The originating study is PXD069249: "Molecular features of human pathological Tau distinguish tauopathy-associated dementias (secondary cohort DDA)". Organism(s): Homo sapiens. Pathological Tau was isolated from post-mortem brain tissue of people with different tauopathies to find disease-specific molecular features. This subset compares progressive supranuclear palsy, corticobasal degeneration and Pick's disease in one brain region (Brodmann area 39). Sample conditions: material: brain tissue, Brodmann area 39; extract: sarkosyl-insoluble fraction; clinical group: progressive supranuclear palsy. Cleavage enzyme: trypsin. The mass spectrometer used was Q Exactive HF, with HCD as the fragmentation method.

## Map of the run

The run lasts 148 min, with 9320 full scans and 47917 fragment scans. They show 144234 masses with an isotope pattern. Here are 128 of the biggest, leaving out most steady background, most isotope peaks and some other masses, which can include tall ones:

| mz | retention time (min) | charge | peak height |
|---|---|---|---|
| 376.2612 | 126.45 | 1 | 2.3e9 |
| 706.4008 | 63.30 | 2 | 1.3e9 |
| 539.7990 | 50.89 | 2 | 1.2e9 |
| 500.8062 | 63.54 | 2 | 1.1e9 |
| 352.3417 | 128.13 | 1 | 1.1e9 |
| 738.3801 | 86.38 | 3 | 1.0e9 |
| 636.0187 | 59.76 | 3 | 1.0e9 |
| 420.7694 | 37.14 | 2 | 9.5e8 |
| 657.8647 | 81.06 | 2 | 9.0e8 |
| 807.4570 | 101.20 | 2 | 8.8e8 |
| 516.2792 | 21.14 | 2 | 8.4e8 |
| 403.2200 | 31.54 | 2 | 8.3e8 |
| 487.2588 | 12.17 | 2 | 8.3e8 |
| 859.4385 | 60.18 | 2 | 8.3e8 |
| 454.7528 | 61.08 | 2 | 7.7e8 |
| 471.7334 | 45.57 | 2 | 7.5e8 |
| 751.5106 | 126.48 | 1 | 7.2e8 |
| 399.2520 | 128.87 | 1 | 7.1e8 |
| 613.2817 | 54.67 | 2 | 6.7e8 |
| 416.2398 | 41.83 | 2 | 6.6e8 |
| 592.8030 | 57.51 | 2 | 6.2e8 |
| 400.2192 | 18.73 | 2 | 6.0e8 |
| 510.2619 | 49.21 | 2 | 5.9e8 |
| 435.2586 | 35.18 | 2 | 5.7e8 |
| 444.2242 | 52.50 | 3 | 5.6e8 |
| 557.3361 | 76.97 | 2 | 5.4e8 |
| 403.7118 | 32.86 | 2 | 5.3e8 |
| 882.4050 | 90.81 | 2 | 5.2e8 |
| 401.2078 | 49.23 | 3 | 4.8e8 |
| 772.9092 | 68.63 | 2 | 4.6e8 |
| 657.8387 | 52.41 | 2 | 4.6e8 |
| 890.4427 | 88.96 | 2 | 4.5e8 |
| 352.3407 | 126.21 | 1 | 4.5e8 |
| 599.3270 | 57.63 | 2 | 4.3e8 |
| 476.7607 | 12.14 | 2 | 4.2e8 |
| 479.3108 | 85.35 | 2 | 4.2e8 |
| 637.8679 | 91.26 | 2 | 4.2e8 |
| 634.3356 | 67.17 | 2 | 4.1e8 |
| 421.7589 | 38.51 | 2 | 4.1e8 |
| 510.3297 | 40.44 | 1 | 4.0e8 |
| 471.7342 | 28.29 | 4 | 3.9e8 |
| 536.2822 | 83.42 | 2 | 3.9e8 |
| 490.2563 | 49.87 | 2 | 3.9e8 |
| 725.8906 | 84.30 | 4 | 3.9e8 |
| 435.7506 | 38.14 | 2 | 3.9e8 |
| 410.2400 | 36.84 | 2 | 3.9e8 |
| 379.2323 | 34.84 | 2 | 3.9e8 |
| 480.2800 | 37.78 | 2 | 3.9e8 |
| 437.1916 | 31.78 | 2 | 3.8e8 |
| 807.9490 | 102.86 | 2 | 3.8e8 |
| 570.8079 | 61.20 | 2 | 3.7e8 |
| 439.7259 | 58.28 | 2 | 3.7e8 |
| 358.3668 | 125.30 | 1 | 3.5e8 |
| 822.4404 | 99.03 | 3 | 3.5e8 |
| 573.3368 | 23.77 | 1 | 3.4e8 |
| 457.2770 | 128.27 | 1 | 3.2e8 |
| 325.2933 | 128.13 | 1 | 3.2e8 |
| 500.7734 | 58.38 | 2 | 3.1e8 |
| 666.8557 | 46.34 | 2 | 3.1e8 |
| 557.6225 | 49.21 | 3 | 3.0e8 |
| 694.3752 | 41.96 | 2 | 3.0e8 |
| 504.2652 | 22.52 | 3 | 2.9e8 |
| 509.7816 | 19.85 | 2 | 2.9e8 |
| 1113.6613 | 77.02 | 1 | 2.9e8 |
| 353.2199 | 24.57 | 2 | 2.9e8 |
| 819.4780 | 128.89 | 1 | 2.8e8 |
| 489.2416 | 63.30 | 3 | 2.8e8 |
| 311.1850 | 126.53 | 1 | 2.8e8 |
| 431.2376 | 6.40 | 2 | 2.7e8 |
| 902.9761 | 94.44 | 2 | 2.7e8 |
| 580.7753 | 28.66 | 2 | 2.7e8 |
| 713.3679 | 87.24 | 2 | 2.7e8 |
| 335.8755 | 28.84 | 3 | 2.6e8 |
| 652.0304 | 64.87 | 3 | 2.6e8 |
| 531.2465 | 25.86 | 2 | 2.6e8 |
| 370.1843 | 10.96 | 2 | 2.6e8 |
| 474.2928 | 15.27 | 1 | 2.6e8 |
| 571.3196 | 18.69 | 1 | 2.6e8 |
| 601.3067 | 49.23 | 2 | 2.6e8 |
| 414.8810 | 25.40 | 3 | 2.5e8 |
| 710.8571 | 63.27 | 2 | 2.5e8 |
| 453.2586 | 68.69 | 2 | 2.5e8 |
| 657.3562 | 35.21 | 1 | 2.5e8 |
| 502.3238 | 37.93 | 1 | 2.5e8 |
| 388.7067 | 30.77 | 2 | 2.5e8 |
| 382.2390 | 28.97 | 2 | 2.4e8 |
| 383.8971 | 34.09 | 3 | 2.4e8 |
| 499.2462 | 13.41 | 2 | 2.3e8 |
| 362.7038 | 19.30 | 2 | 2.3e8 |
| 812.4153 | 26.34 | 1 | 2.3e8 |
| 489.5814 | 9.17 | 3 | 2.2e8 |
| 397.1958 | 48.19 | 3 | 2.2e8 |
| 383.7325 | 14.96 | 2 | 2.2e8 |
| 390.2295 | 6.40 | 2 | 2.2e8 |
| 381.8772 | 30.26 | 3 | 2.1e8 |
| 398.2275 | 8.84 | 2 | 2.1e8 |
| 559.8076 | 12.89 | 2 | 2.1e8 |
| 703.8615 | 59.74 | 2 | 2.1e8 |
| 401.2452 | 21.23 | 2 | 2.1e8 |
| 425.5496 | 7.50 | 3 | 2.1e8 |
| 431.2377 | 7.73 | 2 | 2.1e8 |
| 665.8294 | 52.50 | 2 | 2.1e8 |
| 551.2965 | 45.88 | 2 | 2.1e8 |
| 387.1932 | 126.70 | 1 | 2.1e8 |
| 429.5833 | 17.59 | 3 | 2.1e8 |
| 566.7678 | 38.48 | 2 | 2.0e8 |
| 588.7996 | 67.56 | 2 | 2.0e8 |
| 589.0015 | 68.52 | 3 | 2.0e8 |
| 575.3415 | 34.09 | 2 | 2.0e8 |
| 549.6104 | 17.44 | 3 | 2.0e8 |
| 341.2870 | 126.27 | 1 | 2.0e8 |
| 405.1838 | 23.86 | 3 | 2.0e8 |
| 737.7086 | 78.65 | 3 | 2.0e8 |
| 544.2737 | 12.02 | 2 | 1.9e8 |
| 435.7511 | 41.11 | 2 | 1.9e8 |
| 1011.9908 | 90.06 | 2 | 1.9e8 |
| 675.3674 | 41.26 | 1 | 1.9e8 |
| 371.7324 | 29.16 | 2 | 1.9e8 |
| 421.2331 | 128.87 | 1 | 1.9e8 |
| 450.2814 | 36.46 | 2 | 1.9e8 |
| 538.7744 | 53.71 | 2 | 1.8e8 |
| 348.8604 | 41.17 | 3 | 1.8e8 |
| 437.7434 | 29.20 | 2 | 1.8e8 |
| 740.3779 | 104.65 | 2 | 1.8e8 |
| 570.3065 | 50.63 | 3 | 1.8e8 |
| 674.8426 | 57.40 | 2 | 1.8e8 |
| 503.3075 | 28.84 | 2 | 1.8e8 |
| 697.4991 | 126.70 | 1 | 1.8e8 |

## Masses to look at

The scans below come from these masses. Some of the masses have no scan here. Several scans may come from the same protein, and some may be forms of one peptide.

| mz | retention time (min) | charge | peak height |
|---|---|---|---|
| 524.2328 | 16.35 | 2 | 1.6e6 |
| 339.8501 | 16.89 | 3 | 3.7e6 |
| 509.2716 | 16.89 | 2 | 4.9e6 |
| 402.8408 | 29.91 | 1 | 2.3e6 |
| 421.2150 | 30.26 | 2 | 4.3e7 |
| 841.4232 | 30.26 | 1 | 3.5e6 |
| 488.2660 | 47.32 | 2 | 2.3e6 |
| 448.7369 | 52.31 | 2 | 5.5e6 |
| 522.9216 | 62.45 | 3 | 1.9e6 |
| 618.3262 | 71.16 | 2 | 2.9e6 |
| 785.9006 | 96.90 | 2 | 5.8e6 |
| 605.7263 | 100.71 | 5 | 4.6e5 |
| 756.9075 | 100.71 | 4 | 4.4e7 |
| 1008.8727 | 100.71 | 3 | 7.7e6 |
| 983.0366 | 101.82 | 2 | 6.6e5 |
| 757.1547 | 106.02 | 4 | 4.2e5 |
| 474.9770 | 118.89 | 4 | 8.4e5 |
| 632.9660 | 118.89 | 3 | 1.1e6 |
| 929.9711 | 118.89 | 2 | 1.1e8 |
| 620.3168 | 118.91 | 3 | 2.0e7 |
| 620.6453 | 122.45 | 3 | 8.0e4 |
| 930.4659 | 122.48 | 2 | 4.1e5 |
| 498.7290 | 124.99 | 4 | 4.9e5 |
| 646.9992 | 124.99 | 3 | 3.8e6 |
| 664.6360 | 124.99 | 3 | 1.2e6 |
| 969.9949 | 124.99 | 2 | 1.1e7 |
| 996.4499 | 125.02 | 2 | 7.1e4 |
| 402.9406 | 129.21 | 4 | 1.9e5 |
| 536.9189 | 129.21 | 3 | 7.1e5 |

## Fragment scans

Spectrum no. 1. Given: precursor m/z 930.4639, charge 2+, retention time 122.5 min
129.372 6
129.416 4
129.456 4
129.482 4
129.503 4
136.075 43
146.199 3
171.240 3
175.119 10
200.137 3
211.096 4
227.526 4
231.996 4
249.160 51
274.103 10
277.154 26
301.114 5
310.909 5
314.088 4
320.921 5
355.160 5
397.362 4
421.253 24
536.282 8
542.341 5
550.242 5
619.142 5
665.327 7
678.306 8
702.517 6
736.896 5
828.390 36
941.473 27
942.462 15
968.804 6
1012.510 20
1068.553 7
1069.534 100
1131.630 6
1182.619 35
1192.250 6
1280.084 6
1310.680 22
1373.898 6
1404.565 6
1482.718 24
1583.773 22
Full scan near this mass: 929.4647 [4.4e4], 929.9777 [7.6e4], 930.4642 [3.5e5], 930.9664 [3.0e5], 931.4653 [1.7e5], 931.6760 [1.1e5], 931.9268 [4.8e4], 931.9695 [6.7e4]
Peptide call: YITGDQLGALYQ[Deamidated]DFVR, 0.99
Annotated peaks: y9 at 1069.53; a2 at 249.16; imm(Y) at 136.08; y6 at 828.39; y10 at 1182.62; y7 at 941.47; b2 at 277.15; y3 at 421.25; y13 at 1482.72; y14 at 1583.77; y11 at 1310.68; y8 at 1012.51; y1 at 175.12; internal TGD at 274.10; y4 at 536.28; b6 at 678.31; y5 at 665.33; b5 at 550.24; internal GDQ at 301.11

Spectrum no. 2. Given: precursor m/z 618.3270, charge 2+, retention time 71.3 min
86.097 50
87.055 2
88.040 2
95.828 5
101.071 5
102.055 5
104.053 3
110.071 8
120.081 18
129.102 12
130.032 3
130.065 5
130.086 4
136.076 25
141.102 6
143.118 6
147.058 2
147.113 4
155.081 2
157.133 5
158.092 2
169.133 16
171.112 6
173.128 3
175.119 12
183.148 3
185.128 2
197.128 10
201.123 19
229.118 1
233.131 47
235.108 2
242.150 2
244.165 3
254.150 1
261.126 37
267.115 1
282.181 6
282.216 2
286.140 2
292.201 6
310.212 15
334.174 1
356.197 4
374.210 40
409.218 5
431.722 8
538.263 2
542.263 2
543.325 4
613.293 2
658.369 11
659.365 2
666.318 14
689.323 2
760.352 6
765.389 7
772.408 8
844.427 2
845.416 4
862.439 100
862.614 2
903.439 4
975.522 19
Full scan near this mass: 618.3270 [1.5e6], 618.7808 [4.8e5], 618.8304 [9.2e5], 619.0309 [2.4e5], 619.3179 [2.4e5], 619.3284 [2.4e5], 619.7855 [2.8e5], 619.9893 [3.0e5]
Peptide call: M[Oxidation]ILPVGAESFR, 0.99
Annotated peaks: y8 at 862.44; imm(L/I) at 86.10; a2 at 233.13; b3 at 374.21; b2 at 261.13; y9 at 975.52; imm(F) at 120.08; b3-CH4SO at 310.21; y6 at 666.32; y1 at 175.12; b2-CH4SO at 197.13; y8++ at 431.72; y7 at 765.39; y3 at 409.22; imm(E) at 102.06; y8-NH3 at 845.42; b3-H2O at 356.20; imm(M) at 104.05; y8-H2O at 844.43; y4 at 538.26; y1-NH3 at 158.09; internal SF at 235.11; internal PVG at 254.15

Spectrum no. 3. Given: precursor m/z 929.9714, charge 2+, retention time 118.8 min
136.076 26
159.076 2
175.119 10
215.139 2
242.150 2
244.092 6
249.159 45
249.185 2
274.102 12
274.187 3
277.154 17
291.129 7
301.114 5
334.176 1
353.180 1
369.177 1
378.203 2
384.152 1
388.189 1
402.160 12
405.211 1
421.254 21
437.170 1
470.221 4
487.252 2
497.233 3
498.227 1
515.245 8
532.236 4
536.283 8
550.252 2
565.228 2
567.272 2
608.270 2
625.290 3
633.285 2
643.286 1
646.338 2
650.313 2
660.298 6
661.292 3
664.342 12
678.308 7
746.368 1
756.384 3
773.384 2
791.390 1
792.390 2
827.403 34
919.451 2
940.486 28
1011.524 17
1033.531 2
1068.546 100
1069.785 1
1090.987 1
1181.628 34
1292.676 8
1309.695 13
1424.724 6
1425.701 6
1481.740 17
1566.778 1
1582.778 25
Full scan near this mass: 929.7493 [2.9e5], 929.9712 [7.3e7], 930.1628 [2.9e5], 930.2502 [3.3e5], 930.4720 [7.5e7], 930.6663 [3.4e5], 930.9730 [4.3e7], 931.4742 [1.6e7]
Relative to scan 1, the neutral mass is about 0.98 Da lighter. Shared peaks include that scan's b2, b5, b6, y1, y3 and y4. Shifted by that mass: that scan's y5 to 664.34, y6 to 827.40, y7 to 940.49, y8 to 1011.52, y9 to 1068.55.
Peptide call: YITGDQLGALYQDFVR, 0.99
Annotated peaks: y9 at 1068.55; a2 at 249.16; y10 at 1181.63; y6 at 827.40; y7 at 940.49; imm(Y) at 136.08; y14 at 1582.78; y3 at 421.25; y8 at 1011.52; b2 at 277.15; y13 at 1481.74; y11 at 1309.70; internal TGD at 274.10; internal TGDQ at 402.16; y5 at 664.34; y1 at 175.12; y4 at 536.28; b6 at 678.31; y12 at 1424.72; b6-H2O at 660.30; internal DQ at 244.09; internal GDQ at 301.11; b5-H2O at 532.24; y2 at 274.19; b9 at 919.45; internal QL at 242.15; b7-H2O at 773.38; b3 at 378.20; b5 at 550.25; internal TG at 159.08; a6 at 650.31; internal IT at 215.14; b7 at 791.39; internal LYQ at 405.21

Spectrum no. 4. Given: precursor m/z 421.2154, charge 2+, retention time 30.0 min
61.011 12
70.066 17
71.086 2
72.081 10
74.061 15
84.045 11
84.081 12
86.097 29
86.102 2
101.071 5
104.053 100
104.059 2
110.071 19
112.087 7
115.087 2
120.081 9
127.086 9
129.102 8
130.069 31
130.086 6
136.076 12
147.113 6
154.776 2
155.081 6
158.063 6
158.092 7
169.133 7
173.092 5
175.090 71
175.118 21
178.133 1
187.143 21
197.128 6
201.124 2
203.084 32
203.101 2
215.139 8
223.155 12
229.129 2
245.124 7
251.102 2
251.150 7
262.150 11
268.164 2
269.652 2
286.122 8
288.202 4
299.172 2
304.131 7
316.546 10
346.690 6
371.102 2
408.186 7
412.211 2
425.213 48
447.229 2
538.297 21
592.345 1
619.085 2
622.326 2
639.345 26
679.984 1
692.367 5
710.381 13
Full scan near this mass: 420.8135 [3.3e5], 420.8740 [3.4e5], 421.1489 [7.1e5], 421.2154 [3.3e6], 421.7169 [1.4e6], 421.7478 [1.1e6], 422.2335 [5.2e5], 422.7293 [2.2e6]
Peptide call: MATLYSR, 0.99
Annotated peaks: imm(M) at 104.05; a2 at 175.09; y3 at 425.21; b2 at 203.08; imm(L/I) at 86.10; y5 at 639.35; internal TL-CO at 187.14; y1 at 175.12; y4 at 538.30; imm(T) at 74.06; y6 at 710.38; imm(Y) at 136.08; y2 at 262.15; b3-H2O at 286.12; internal TL at 215.14; b3 at 304.13; y3-NH3 at 408.19; y2-NH3 at 245.12; y1-NH3 at 158.09; imm(R-NH3) at 112.09; internal TL-H2O at 197.13; y6-H2O++ at 346.69; internal AT-H2O at 155.08; y6-H2O at 692.37; internal AT at 173.09; y4++ at 269.65; internal YS at 251.10; p-H2O++ at 412.21

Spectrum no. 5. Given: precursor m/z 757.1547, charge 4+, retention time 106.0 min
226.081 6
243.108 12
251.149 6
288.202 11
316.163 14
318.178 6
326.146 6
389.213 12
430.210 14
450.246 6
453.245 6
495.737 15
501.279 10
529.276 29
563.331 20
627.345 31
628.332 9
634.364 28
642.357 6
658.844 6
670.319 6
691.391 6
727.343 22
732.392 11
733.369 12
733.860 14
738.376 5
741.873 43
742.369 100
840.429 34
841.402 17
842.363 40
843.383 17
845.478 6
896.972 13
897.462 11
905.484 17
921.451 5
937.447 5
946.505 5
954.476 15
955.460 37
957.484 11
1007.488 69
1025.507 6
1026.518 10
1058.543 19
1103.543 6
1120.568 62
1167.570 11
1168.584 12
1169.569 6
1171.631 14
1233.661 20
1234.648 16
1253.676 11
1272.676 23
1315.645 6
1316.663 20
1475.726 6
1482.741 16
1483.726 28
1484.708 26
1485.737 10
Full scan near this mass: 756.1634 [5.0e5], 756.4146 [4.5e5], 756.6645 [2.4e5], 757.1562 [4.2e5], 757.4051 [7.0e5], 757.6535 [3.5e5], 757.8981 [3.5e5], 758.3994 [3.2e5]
Peptide call: HIAQLAGNSDLILPVPAFNVIN[Deamidated]GGSHAGNK, 0.90 or HIAQLAGNSDLILPVPAFN[Deamidated]VINGGSHAGNK, 0.05
Annotated peaks (top candidate): y15++ at 742.37; b10 at 1007.49; b11 at 1120.57; y9 at 842.36; y10 at 955.46; y17++ at 840.43; internal PAFNV at 529.28; y15 at 1483.73; b6 at 634.36; y8 at 727.34; b12 at 1233.66; b5 at 563.33; b10-NH3++ at 495.74; internal PAFN at 430.21; internal PAF at 316.16; y15-NH3++ at 733.86; y18++ at 896.97; internal AGN at 243.11; y12 at 1168.58; y4 at 389.21; y15-H2O++ at 733.37; y13 at 1315.65; y3 at 318.18; b11-NH3 at 1103.54; internal PAFNVI at 642.36; b4 at 450.25; b7 at 691.39; y7 at 670.32; b2 at 251.15; y10-H2O at 937.45

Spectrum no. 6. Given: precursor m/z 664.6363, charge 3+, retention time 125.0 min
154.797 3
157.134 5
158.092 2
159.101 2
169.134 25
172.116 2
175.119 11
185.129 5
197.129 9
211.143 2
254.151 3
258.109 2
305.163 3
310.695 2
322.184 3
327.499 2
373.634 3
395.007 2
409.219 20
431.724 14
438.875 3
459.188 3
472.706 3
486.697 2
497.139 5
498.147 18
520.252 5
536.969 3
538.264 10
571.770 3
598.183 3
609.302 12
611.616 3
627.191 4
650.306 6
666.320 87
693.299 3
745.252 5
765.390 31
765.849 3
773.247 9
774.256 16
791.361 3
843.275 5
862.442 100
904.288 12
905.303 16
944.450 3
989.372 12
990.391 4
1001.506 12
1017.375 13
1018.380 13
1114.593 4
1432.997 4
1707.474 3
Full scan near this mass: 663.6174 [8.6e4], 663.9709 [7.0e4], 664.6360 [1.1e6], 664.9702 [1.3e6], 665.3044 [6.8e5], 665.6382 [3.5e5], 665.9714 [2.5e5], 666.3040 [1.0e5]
Compared with scan 2, this peptide measures about 756.25 Da heavier. Shared peaks include that scan's y1, y3, y4, y6, y7, y8 and y8++. Shifted by that mass: that scan's b2 to 1017.38 (b8 here).
Peptide call: LAMQEFMILPVGAESFR, carrying an iron(III) ion in place of three protons (+52.911 Da) at an undetermined site, 0.90
Annotated peaks: y8 at 862.44; y6 at 666.32; y7 at 765.39; internal PV-CO at 169.13; y3 at 409.22; y8++ at 431.72; b8 isotope at 1018.38; b8 at 1017.38; b7 at 904.29; y5 at 609.30; y1 at 175.12; y4 at 538.26; internal PV at 197.13; b6 at 773.25; y4-H2O at 520.25; a2 at 157.13; b2 at 185.13; a6 at 745.25; y2 at 322.18; internal PVG at 254.15; y2-NH3 at 305.16; internal LP at 211.14; internal GAE at 258.11; y1-NH3 at 158.09

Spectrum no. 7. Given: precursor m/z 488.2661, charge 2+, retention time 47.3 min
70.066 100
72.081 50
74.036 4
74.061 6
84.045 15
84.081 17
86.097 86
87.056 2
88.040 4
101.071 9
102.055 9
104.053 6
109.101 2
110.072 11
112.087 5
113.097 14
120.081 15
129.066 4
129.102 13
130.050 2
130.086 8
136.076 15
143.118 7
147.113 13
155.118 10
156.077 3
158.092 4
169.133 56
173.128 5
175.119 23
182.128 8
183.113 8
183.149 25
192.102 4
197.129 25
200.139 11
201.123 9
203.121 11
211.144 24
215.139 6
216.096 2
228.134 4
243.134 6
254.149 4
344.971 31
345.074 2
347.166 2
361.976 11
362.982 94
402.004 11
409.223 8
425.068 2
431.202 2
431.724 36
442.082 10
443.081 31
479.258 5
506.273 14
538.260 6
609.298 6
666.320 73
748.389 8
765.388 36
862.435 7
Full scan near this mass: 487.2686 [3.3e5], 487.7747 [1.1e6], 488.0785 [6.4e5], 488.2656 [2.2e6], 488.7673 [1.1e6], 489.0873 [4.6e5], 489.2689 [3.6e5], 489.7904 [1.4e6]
Relative to scan 2, the neutral mass is about 260.12 Da lighter. The peaks in common include scan 2's y1, y3, y4, y6, y7, y8 and y8++.
Peptide call: LPVGAESFR, 0.99
Annotated peaks: imm(P) at 70.07; imm(L/I) at 86.10; y6 at 666.32; internal PV-CO at 169.13; imm(V) at 72.08; y7 at 765.39; y8++ at 431.72; a2 at 183.15; internal PV at 197.13; b2 at 211.14; y1 at 175.12; imm(E-H2O) at 84.05; imm(F) at 120.08; internal GA-CO at 101.07; imm(E) at 102.06; y3 at 409.22; y8 at 862.44; y4 at 538.26; y5 at 609.30; p-H2O++ at 479.26; imm(R-NH3) at 112.09; internal PVG at 254.15; y1-NH3 at 158.09; internal VGA at 228.13; internal GA at 129.07

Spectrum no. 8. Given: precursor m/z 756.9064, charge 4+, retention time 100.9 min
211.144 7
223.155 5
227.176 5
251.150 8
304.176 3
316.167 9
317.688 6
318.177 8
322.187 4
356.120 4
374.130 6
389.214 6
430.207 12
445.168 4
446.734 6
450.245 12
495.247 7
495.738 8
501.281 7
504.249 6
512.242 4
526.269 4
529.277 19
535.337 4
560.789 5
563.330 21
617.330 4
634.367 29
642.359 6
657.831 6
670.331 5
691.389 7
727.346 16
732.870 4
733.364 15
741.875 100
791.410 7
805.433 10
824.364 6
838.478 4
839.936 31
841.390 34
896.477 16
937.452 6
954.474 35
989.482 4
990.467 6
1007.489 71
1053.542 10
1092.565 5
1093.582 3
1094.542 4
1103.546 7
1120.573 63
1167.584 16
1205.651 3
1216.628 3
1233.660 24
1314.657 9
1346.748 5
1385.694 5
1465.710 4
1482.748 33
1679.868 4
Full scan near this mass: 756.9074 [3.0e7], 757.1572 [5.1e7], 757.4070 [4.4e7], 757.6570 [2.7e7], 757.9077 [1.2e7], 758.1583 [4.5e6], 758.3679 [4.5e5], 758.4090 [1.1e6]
Compared with scan 5, the neutral mass is about 0.99 Da lighter. Recurring here: that scan's b7, b10, b11, b12, y3, y4, y7 and y8. Moved by the same mass: scan 5's y9 to 841.39, y10 to 954.47, y12 to 1167.58, y13 to 1314.66, y15 to 1482.75.
Peptide call: HIAQLAGNSDLILPVPAFNVINGGSHAGNK, 0.99
Annotated peaks: y15++ at 741.88; b10 at 1007.49; b11 at 1120.57; y10 at 954.47; y9 at 841.39; y15 at 1482.75; y17++ at 839.94; b6 at 634.37; b12 at 1233.66; b5 at 563.33; internal PAFNV at 529.28; y18++ at 896.48; y12 at 1167.58; y8 at 727.35; y15-NH3++ at 733.36; b4 at 450.25; internal PAFN at 430.21; b8 at 805.43; y11 at 1053.54; internal PAF at 316.17; y13 at 1314.66; b2 at 251.15; y3 at 318.18; b10-NH3++ at 495.74; internal LP at 211.14; b10-H2O++ at 495.25; b7 at 691.39; b11-NH3 at 1103.55; y16++ at 791.41; b9++ at 446.73; internal GNSD at 374.13; y13++ at 657.83; y4 at 389.21; internal PAFNVI at 642.36; b10-NH3 at 990.47; y10-NH3 at 937.45; b10++ at 504.25; y9-NH3 at 824.36; b6++ at 317.69; b13 at 1346.75; a2 at 223.16; y14 at 1385.69; internal LI at 227.18; y7 at 670.33; b11++ at 560.79; a5 at 535.34; b12++ at 617.33; y5 at 526.27; y15-NH3 at 1465.71; y15-H2O++ at 732.87; b3 at 322.19; b10-H2O at 989.48; b12-NH3 at 1216.63; b3-H2O at 304.18

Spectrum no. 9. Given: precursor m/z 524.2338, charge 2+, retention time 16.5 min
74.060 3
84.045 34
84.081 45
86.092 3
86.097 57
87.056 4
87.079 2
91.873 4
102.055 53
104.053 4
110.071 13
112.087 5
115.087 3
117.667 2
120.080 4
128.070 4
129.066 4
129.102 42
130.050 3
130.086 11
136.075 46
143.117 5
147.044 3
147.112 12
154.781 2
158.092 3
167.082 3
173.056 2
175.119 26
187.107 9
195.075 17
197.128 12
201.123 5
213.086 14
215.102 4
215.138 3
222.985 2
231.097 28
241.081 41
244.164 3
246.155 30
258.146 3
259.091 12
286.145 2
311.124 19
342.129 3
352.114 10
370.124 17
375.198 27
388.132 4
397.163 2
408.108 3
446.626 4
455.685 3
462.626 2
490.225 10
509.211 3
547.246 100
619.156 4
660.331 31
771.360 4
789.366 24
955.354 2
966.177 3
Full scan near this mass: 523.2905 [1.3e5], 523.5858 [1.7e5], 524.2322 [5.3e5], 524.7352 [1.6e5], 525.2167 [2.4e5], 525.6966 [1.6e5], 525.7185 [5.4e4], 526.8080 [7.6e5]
Peptide call: EEELGDEAR, 0.99
Annotated peaks: y5 at 547.25; imm(L/I) at 86.10; a1 at 102.06; b2-H2O at 241.08; imm(E-H2O) at 84.05; y6 at 660.33; y2 at 246.16; a2 at 231.10; y3 at 375.20; y1 at 175.12; y7 at 789.37; b3-H2O at 370.12; b2 at 259.09; y4 at 490.23; imm(R-NH3) at 112.09; y7-H2O at 771.36; b3 at 388.13; y1-NH3 at 158.09; internal GD at 173.06

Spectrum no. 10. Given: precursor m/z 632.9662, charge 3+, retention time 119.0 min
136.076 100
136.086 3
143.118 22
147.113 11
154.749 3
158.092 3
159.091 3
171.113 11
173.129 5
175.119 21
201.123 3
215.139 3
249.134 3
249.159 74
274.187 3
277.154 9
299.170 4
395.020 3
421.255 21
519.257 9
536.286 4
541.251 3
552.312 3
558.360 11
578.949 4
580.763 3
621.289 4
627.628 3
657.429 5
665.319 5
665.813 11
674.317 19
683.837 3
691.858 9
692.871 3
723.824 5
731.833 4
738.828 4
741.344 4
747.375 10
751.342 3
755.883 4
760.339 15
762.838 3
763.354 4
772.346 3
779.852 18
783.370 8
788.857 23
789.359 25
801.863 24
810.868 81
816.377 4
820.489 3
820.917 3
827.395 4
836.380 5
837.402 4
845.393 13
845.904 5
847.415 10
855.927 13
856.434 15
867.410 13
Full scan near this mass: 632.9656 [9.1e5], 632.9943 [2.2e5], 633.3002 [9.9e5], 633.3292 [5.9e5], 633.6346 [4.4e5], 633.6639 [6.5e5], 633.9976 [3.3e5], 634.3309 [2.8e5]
Relative to scan 3, this peptide measures about 37.95 Da heavier. Shared peaks include that scan's b2, y1, y2, y3, y4 and y6.
Peptide call: YITGDQLGALYQDFVR, carrying a calcium ion in place of two protons (+37.947 Da) at an undetermined site, 0.90
Annotated peaks: imm(Y) at 136.08; y14++ at 810.87; a2 at 249.16; y14-H2O++ at 801.86; internal LG-CO at 143.12; y3 at 421.26; y1 at 175.12; y13++ at 760.34; y15++ at 867.41; internal LG at 171.11; y4-NH3 at 519.26; b2 at 277.15; y12++ at 731.83; internal QLG at 299.17; y6 at 827.40; y4 at 536.29; internal IT at 215.14; y13-H2O++ at 751.34; y2 at 274.19; y1-NH3 at 158.09

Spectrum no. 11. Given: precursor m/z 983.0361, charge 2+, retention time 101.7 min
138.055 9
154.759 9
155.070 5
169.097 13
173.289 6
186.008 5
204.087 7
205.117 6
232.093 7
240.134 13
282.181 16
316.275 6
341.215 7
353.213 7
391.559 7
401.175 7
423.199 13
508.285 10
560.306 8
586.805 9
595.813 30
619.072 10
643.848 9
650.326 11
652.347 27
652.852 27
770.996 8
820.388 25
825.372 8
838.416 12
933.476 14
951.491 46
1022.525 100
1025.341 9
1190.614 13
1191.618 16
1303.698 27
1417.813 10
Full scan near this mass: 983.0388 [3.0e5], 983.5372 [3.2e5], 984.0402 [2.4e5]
Peptide call: AVDHINSTIAPALISSGLSV, 0.90
Annotated peaks: b10 at 1022.53; b9 at 951.49; b12++ at 595.81; b13++ isotope at 652.85; b13 at 1303.70; b13++ at 652.35; b8-H2O at 820.39; internal IAP at 282.18; b12 isotope at 1191.62; b9-H2O at 933.48; internal AP at 169.10; b12 at 1190.61; b4 at 423.20; internal APA at 240.13; b8 at 838.42; b6 at 650.33; b12-H2O++ at 586.81; b13-NH3++ at 643.85; internal SSG at 232.09; y2 at 205.12

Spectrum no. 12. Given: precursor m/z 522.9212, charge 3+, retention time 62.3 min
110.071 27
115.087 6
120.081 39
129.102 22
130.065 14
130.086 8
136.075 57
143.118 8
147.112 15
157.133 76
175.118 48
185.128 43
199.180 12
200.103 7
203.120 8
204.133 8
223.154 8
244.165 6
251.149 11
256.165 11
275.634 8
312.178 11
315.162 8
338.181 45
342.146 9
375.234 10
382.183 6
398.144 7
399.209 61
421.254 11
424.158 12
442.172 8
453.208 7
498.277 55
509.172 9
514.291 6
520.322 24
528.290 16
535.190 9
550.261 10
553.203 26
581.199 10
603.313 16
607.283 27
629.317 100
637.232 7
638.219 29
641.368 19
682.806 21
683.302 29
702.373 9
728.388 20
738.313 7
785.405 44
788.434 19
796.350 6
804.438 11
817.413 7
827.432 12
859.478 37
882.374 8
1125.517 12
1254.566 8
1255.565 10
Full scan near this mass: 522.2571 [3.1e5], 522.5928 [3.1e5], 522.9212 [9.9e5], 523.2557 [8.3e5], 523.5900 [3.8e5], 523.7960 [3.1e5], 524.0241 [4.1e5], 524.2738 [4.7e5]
Peptide call: LAQEN[Ammonia-loss]GWGVMVSHR, 0.70
Annotated peaks: y5 at 629.32; a2 at 157.13; y3 at 399.21; y4 at 498.28; y1 at 175.12; y7 at 785.41; b2 at 185.13; y12-NH3++ at 683.30; imm(H) at 110.07; y12-H2O++ at 682.81; y6 at 728.39; y10 at 1125.52; y2 at 312.18; b12 at 1255.57; y5++ at 315.16; y11 at 1254.57; internal AQ at 200.10; internal N[Ammonia-loss]GWG at 398.14; y3-NH3 at 382.18

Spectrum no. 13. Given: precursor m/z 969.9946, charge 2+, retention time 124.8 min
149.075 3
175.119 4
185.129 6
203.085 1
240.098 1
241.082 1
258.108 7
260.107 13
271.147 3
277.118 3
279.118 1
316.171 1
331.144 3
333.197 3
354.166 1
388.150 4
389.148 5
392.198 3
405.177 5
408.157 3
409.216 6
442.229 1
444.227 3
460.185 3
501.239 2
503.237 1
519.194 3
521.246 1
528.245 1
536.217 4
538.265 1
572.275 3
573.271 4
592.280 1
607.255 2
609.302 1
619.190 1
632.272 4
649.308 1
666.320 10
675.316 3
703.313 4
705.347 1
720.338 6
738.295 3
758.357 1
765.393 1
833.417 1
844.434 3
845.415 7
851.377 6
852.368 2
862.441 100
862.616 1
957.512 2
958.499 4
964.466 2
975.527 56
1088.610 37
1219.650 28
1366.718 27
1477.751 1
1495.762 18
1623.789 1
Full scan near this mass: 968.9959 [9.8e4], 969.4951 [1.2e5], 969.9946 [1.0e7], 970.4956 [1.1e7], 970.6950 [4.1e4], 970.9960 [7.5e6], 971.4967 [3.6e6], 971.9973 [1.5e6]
Against scan 6, the neutral mass is about 52.91 Da lighter. Shared peaks include scan 6's b2, y1, y3, y4, y5, y6, y7 and y8. Shifted by that mass: that scan's b6 to 720.34, b7 to 851.38, b8 to 964.47.
Peptide call: LAMQEFMILPVGAESFR, 0.99
Annotated peaks: y8 at 862.44; y9 at 975.53; y10 at 1088.61; y11 at 1219.65; y12 at 1366.72; y13 at 1495.76; internal MQ at 260.11; y6 at 666.32; internal QE at 258.11; y8-NH3 at 845.42; b6 at 720.34; b2 at 185.13; y3 at 409.22; b7 at 851.38; internal MQE at 389.15; internal QEF at 405.18; internal MQEF at 536.22; b5 at 573.27; y9-NH3 at 958.50; y1 at 175.12; b6-NH3 at 703.31; internal EFM at 408.16; internal AMQE at 460.19; b4 at 444.23; y8-H2O at 844.43; internal FMI at 392.20; internal EF at 277.12; internal AMQ at 331.14; b8 at 964.47; y9-H2O at 957.51; internal FM at 279.12; internal AM at 203.09; internal EFMI at 521.25; y7 at 765.39; y13-H2O at 1477.75; y4 at 538.27; internal QE-H2O at 240.10; y5 at 609.30; b3 at 316.17

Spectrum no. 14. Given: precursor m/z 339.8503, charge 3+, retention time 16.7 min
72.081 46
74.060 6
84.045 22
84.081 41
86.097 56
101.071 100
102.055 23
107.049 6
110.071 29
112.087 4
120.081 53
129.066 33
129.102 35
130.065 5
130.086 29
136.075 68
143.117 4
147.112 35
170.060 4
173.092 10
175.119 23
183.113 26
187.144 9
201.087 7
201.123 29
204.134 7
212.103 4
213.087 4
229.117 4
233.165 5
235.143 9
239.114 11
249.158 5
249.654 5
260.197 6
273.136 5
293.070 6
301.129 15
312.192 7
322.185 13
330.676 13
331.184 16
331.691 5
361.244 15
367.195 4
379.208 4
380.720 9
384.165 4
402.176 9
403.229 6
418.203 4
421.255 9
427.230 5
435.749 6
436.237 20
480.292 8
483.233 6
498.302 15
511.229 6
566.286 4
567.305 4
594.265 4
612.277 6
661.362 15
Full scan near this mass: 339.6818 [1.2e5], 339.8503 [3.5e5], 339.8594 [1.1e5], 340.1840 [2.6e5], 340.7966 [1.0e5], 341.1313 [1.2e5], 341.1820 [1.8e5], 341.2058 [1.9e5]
Peptide call: GAEVYHTLK, 0.99
Annotated peaks: a2 at 101.07; imm(Y) at 136.08; imm(L/I) at 86.10; imm(V) at 72.08; imm(K-NH3) at 84.08; y1-H2O at 129.10; y1 at 147.11; b2 at 129.07; y1-NH3 at 130.09; internal EV-CO at 201.12; imm(H) at 110.07; imm(E) at 102.06; imm(E-H2O) at 84.05; y7-H2O++ at 436.24; y5++ at 331.18; y3 at 361.24; y4 at 498.30; internal YH at 301.13; y5 at 661.36; internal HT at 239.11; internal AE-CO at 173.09; y6++ at 380.72; internal YHT at 402.18; y4-H2O at 480.29; internal AE at 201.09; y2 at 260.20; y1++ at 74.06; internal YH-CO at 273.14; y4++ at 249.65; internal EV at 229.12; internal YHT-H2O at 384.17

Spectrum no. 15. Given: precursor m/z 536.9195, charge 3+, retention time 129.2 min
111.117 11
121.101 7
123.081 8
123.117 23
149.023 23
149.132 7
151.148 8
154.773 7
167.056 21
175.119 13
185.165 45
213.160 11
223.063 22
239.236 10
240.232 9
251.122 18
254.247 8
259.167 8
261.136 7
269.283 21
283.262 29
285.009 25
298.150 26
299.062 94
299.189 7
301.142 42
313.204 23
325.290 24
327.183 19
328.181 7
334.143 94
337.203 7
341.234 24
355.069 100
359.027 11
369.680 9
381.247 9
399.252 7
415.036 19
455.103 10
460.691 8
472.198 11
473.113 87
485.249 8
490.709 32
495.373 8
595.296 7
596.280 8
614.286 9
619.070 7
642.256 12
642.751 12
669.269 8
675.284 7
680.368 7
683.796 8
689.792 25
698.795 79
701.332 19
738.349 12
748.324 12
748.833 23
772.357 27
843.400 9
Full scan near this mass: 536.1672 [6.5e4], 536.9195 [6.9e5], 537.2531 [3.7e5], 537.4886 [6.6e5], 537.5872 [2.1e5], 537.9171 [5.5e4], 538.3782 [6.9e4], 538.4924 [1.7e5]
Peptide call: IVIGMDVAASEFYR, carrying a calcium ion in place of two protons (+37.947 Da) at an undetermined site, 0.90
Annotated peaks: y12++ at 698.80; a2 at 185.17; y6 at 772.36; y12-H2O++ at 689.79; y5 at 701.33; y1 at 175.12; y11++ at 642.26; y13++ at 748.32; b2 at 213.16; y7 at 843.40; y4 at 614.29; y3 at 485.25; y4-H2O at 596.28

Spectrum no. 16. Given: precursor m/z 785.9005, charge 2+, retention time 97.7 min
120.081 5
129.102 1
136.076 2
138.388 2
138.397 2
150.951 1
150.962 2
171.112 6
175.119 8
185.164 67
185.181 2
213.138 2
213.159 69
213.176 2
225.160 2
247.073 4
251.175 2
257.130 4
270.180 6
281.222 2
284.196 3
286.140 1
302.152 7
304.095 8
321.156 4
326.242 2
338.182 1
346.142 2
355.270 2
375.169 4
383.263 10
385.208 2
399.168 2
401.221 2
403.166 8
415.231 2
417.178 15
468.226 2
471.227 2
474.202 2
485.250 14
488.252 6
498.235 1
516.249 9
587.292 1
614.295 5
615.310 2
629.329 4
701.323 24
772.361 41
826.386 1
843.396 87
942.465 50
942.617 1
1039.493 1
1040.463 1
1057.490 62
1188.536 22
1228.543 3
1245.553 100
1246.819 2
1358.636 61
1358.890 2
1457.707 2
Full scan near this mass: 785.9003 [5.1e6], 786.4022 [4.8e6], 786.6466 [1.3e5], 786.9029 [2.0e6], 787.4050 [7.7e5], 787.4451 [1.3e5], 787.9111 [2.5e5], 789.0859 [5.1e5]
Relative to scan 15, the neutral mass is about 37.95 Da lighter. Shared peaks include scan 15's b2, y1, y3, y4, y5, y6 and y7.
Peptide call: IVIGMDVAASEFYR, 0.99
Annotated peaks: y11 at 1245.55; y7 at 843.40; b2 at 213.16; a2 at 185.16; y9 at 1057.49; y12 at 1358.64; y8 at 942.47; y6 at 772.36; y5 at 701.32; y10 at 1188.54; internal IGMD at 417.18; y3 at 485.25; b4 at 383.26; internal GMDV at 403.17; internal GMD at 304.10; y1 at 175.12; internal IGM at 302.15; internal VIG at 270.18; internal IG at 171.11; imm(F) at 120.08; y4 at 614.30; b6 at 629.33; y2-NH3 at 321.16; internal MD at 247.07; internal VIGM at 401.22; y13 at 1457.71; b3 at 326.24; y3-NH3 at 468.23; imm(Y) at 136.08; a4 at 355.27; internal MDV at 346.14; y2 at 338.18; y9-NH3 at 1040.46; internal DVA at 286.14

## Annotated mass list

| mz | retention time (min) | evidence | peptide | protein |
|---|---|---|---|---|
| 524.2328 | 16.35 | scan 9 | EEELGDEAR | ENO2 |
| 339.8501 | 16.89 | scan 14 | GAEVYHTLK | ENO2 |
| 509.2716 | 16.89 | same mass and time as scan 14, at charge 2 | GAEVYHTLK | ENO2 |
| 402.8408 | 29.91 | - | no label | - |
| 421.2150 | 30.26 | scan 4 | MATLYSR | PTGDS |
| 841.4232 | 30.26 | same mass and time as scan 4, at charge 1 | MATLYSR | PTGDS |
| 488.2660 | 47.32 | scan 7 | LPVGAESFR | ENO2 |
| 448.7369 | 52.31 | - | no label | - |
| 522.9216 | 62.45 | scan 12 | LAQEN[Ammonia-loss]GWGVMVSHR (uncertain) | ENO2, if the peptide is right |
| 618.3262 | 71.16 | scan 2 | M[Oxidation]ILPVGAESFR | ENO2 |
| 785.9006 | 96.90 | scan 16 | IVIGMDVAASEFYR | ENO2 |
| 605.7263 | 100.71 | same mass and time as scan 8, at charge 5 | HIAQLAGNSDLILPVPAFNVINGGSHAGNK | ENO2 |
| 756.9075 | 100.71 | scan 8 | HIAQLAGNSDLILPVPAFNVINGGSHAGNK | ENO2 |
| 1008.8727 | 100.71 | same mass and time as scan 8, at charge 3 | HIAQLAGNSDLILPVPAFNVINGGSHAGNK | ENO2 |
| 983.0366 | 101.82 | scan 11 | AVDHINSTIAPALISSGLSV | ENO2 |
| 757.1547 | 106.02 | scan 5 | HIAQLAGNSDLILPVPAFNVIN[Deamidated]GGSHAGNK (site uncertain) | ENO2 |
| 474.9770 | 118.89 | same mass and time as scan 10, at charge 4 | YITGDQLGALYQDFVR + a calcium ion in place of two protons (+37.947 Da) (site open) | ENO2 |
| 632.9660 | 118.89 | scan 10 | YITGDQLGALYQDFVR + a calcium ion in place of two protons (+37.947 Da) (site open) | ENO2 |
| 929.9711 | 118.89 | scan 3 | YITGDQLGALYQDFVR | ENO2 |
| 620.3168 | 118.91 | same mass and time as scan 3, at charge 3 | YITGDQLGALYQDFVR | ENO2 |
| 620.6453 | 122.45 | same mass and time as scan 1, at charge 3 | YITGDQLGALYQ[Deamidated]DFVR | ENO2 |
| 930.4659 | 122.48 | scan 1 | YITGDQLGALYQ[Deamidated]DFVR | ENO2 |
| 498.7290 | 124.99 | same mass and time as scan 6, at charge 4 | LAMQEFMILPVGAESFR with an iron(III) ion in place of three protons (+52.911 Da); the site is not settled | ENO2 |
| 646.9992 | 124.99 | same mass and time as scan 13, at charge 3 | LAMQEFMILPVGAESFR | ENO2 |
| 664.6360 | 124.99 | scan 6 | LAMQEFMILPVGAESFR, carrying an iron(III) ion in place of three protons (+52.911 Da) at an undetermined site | ENO2 |
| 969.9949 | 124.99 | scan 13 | LAMQEFMILPVGAESFR | ENO2 |
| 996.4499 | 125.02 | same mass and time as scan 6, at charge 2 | LAMQEFMILPVGAESFR, carrying an iron(III) ion in place of three protons (+52.911 Da) at an undetermined site | ENO2 |
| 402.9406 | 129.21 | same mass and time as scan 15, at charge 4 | IVIGMDVAASEFYR + a calcium ion in place of two protons (+37.947 Da) (site open) | ENO2 |
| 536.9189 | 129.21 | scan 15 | IVIGMDVAASEFYR and a calcium ion in place of two protons (+37.947 Da), position not fixed by the fragments | ENO2 |

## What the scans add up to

- Scans 1, 2, 3, 5, 6, 7, 8, 9, 10, 11, 13, 14, 15 and 16: 9 peptides of Gamma-enolase (ENO2, P09104). These scans cover residues 65-84, 133-179, 185-193, 240-253, 270-285 and 414-422 of its 434 residues. Scan 12 may belong here too.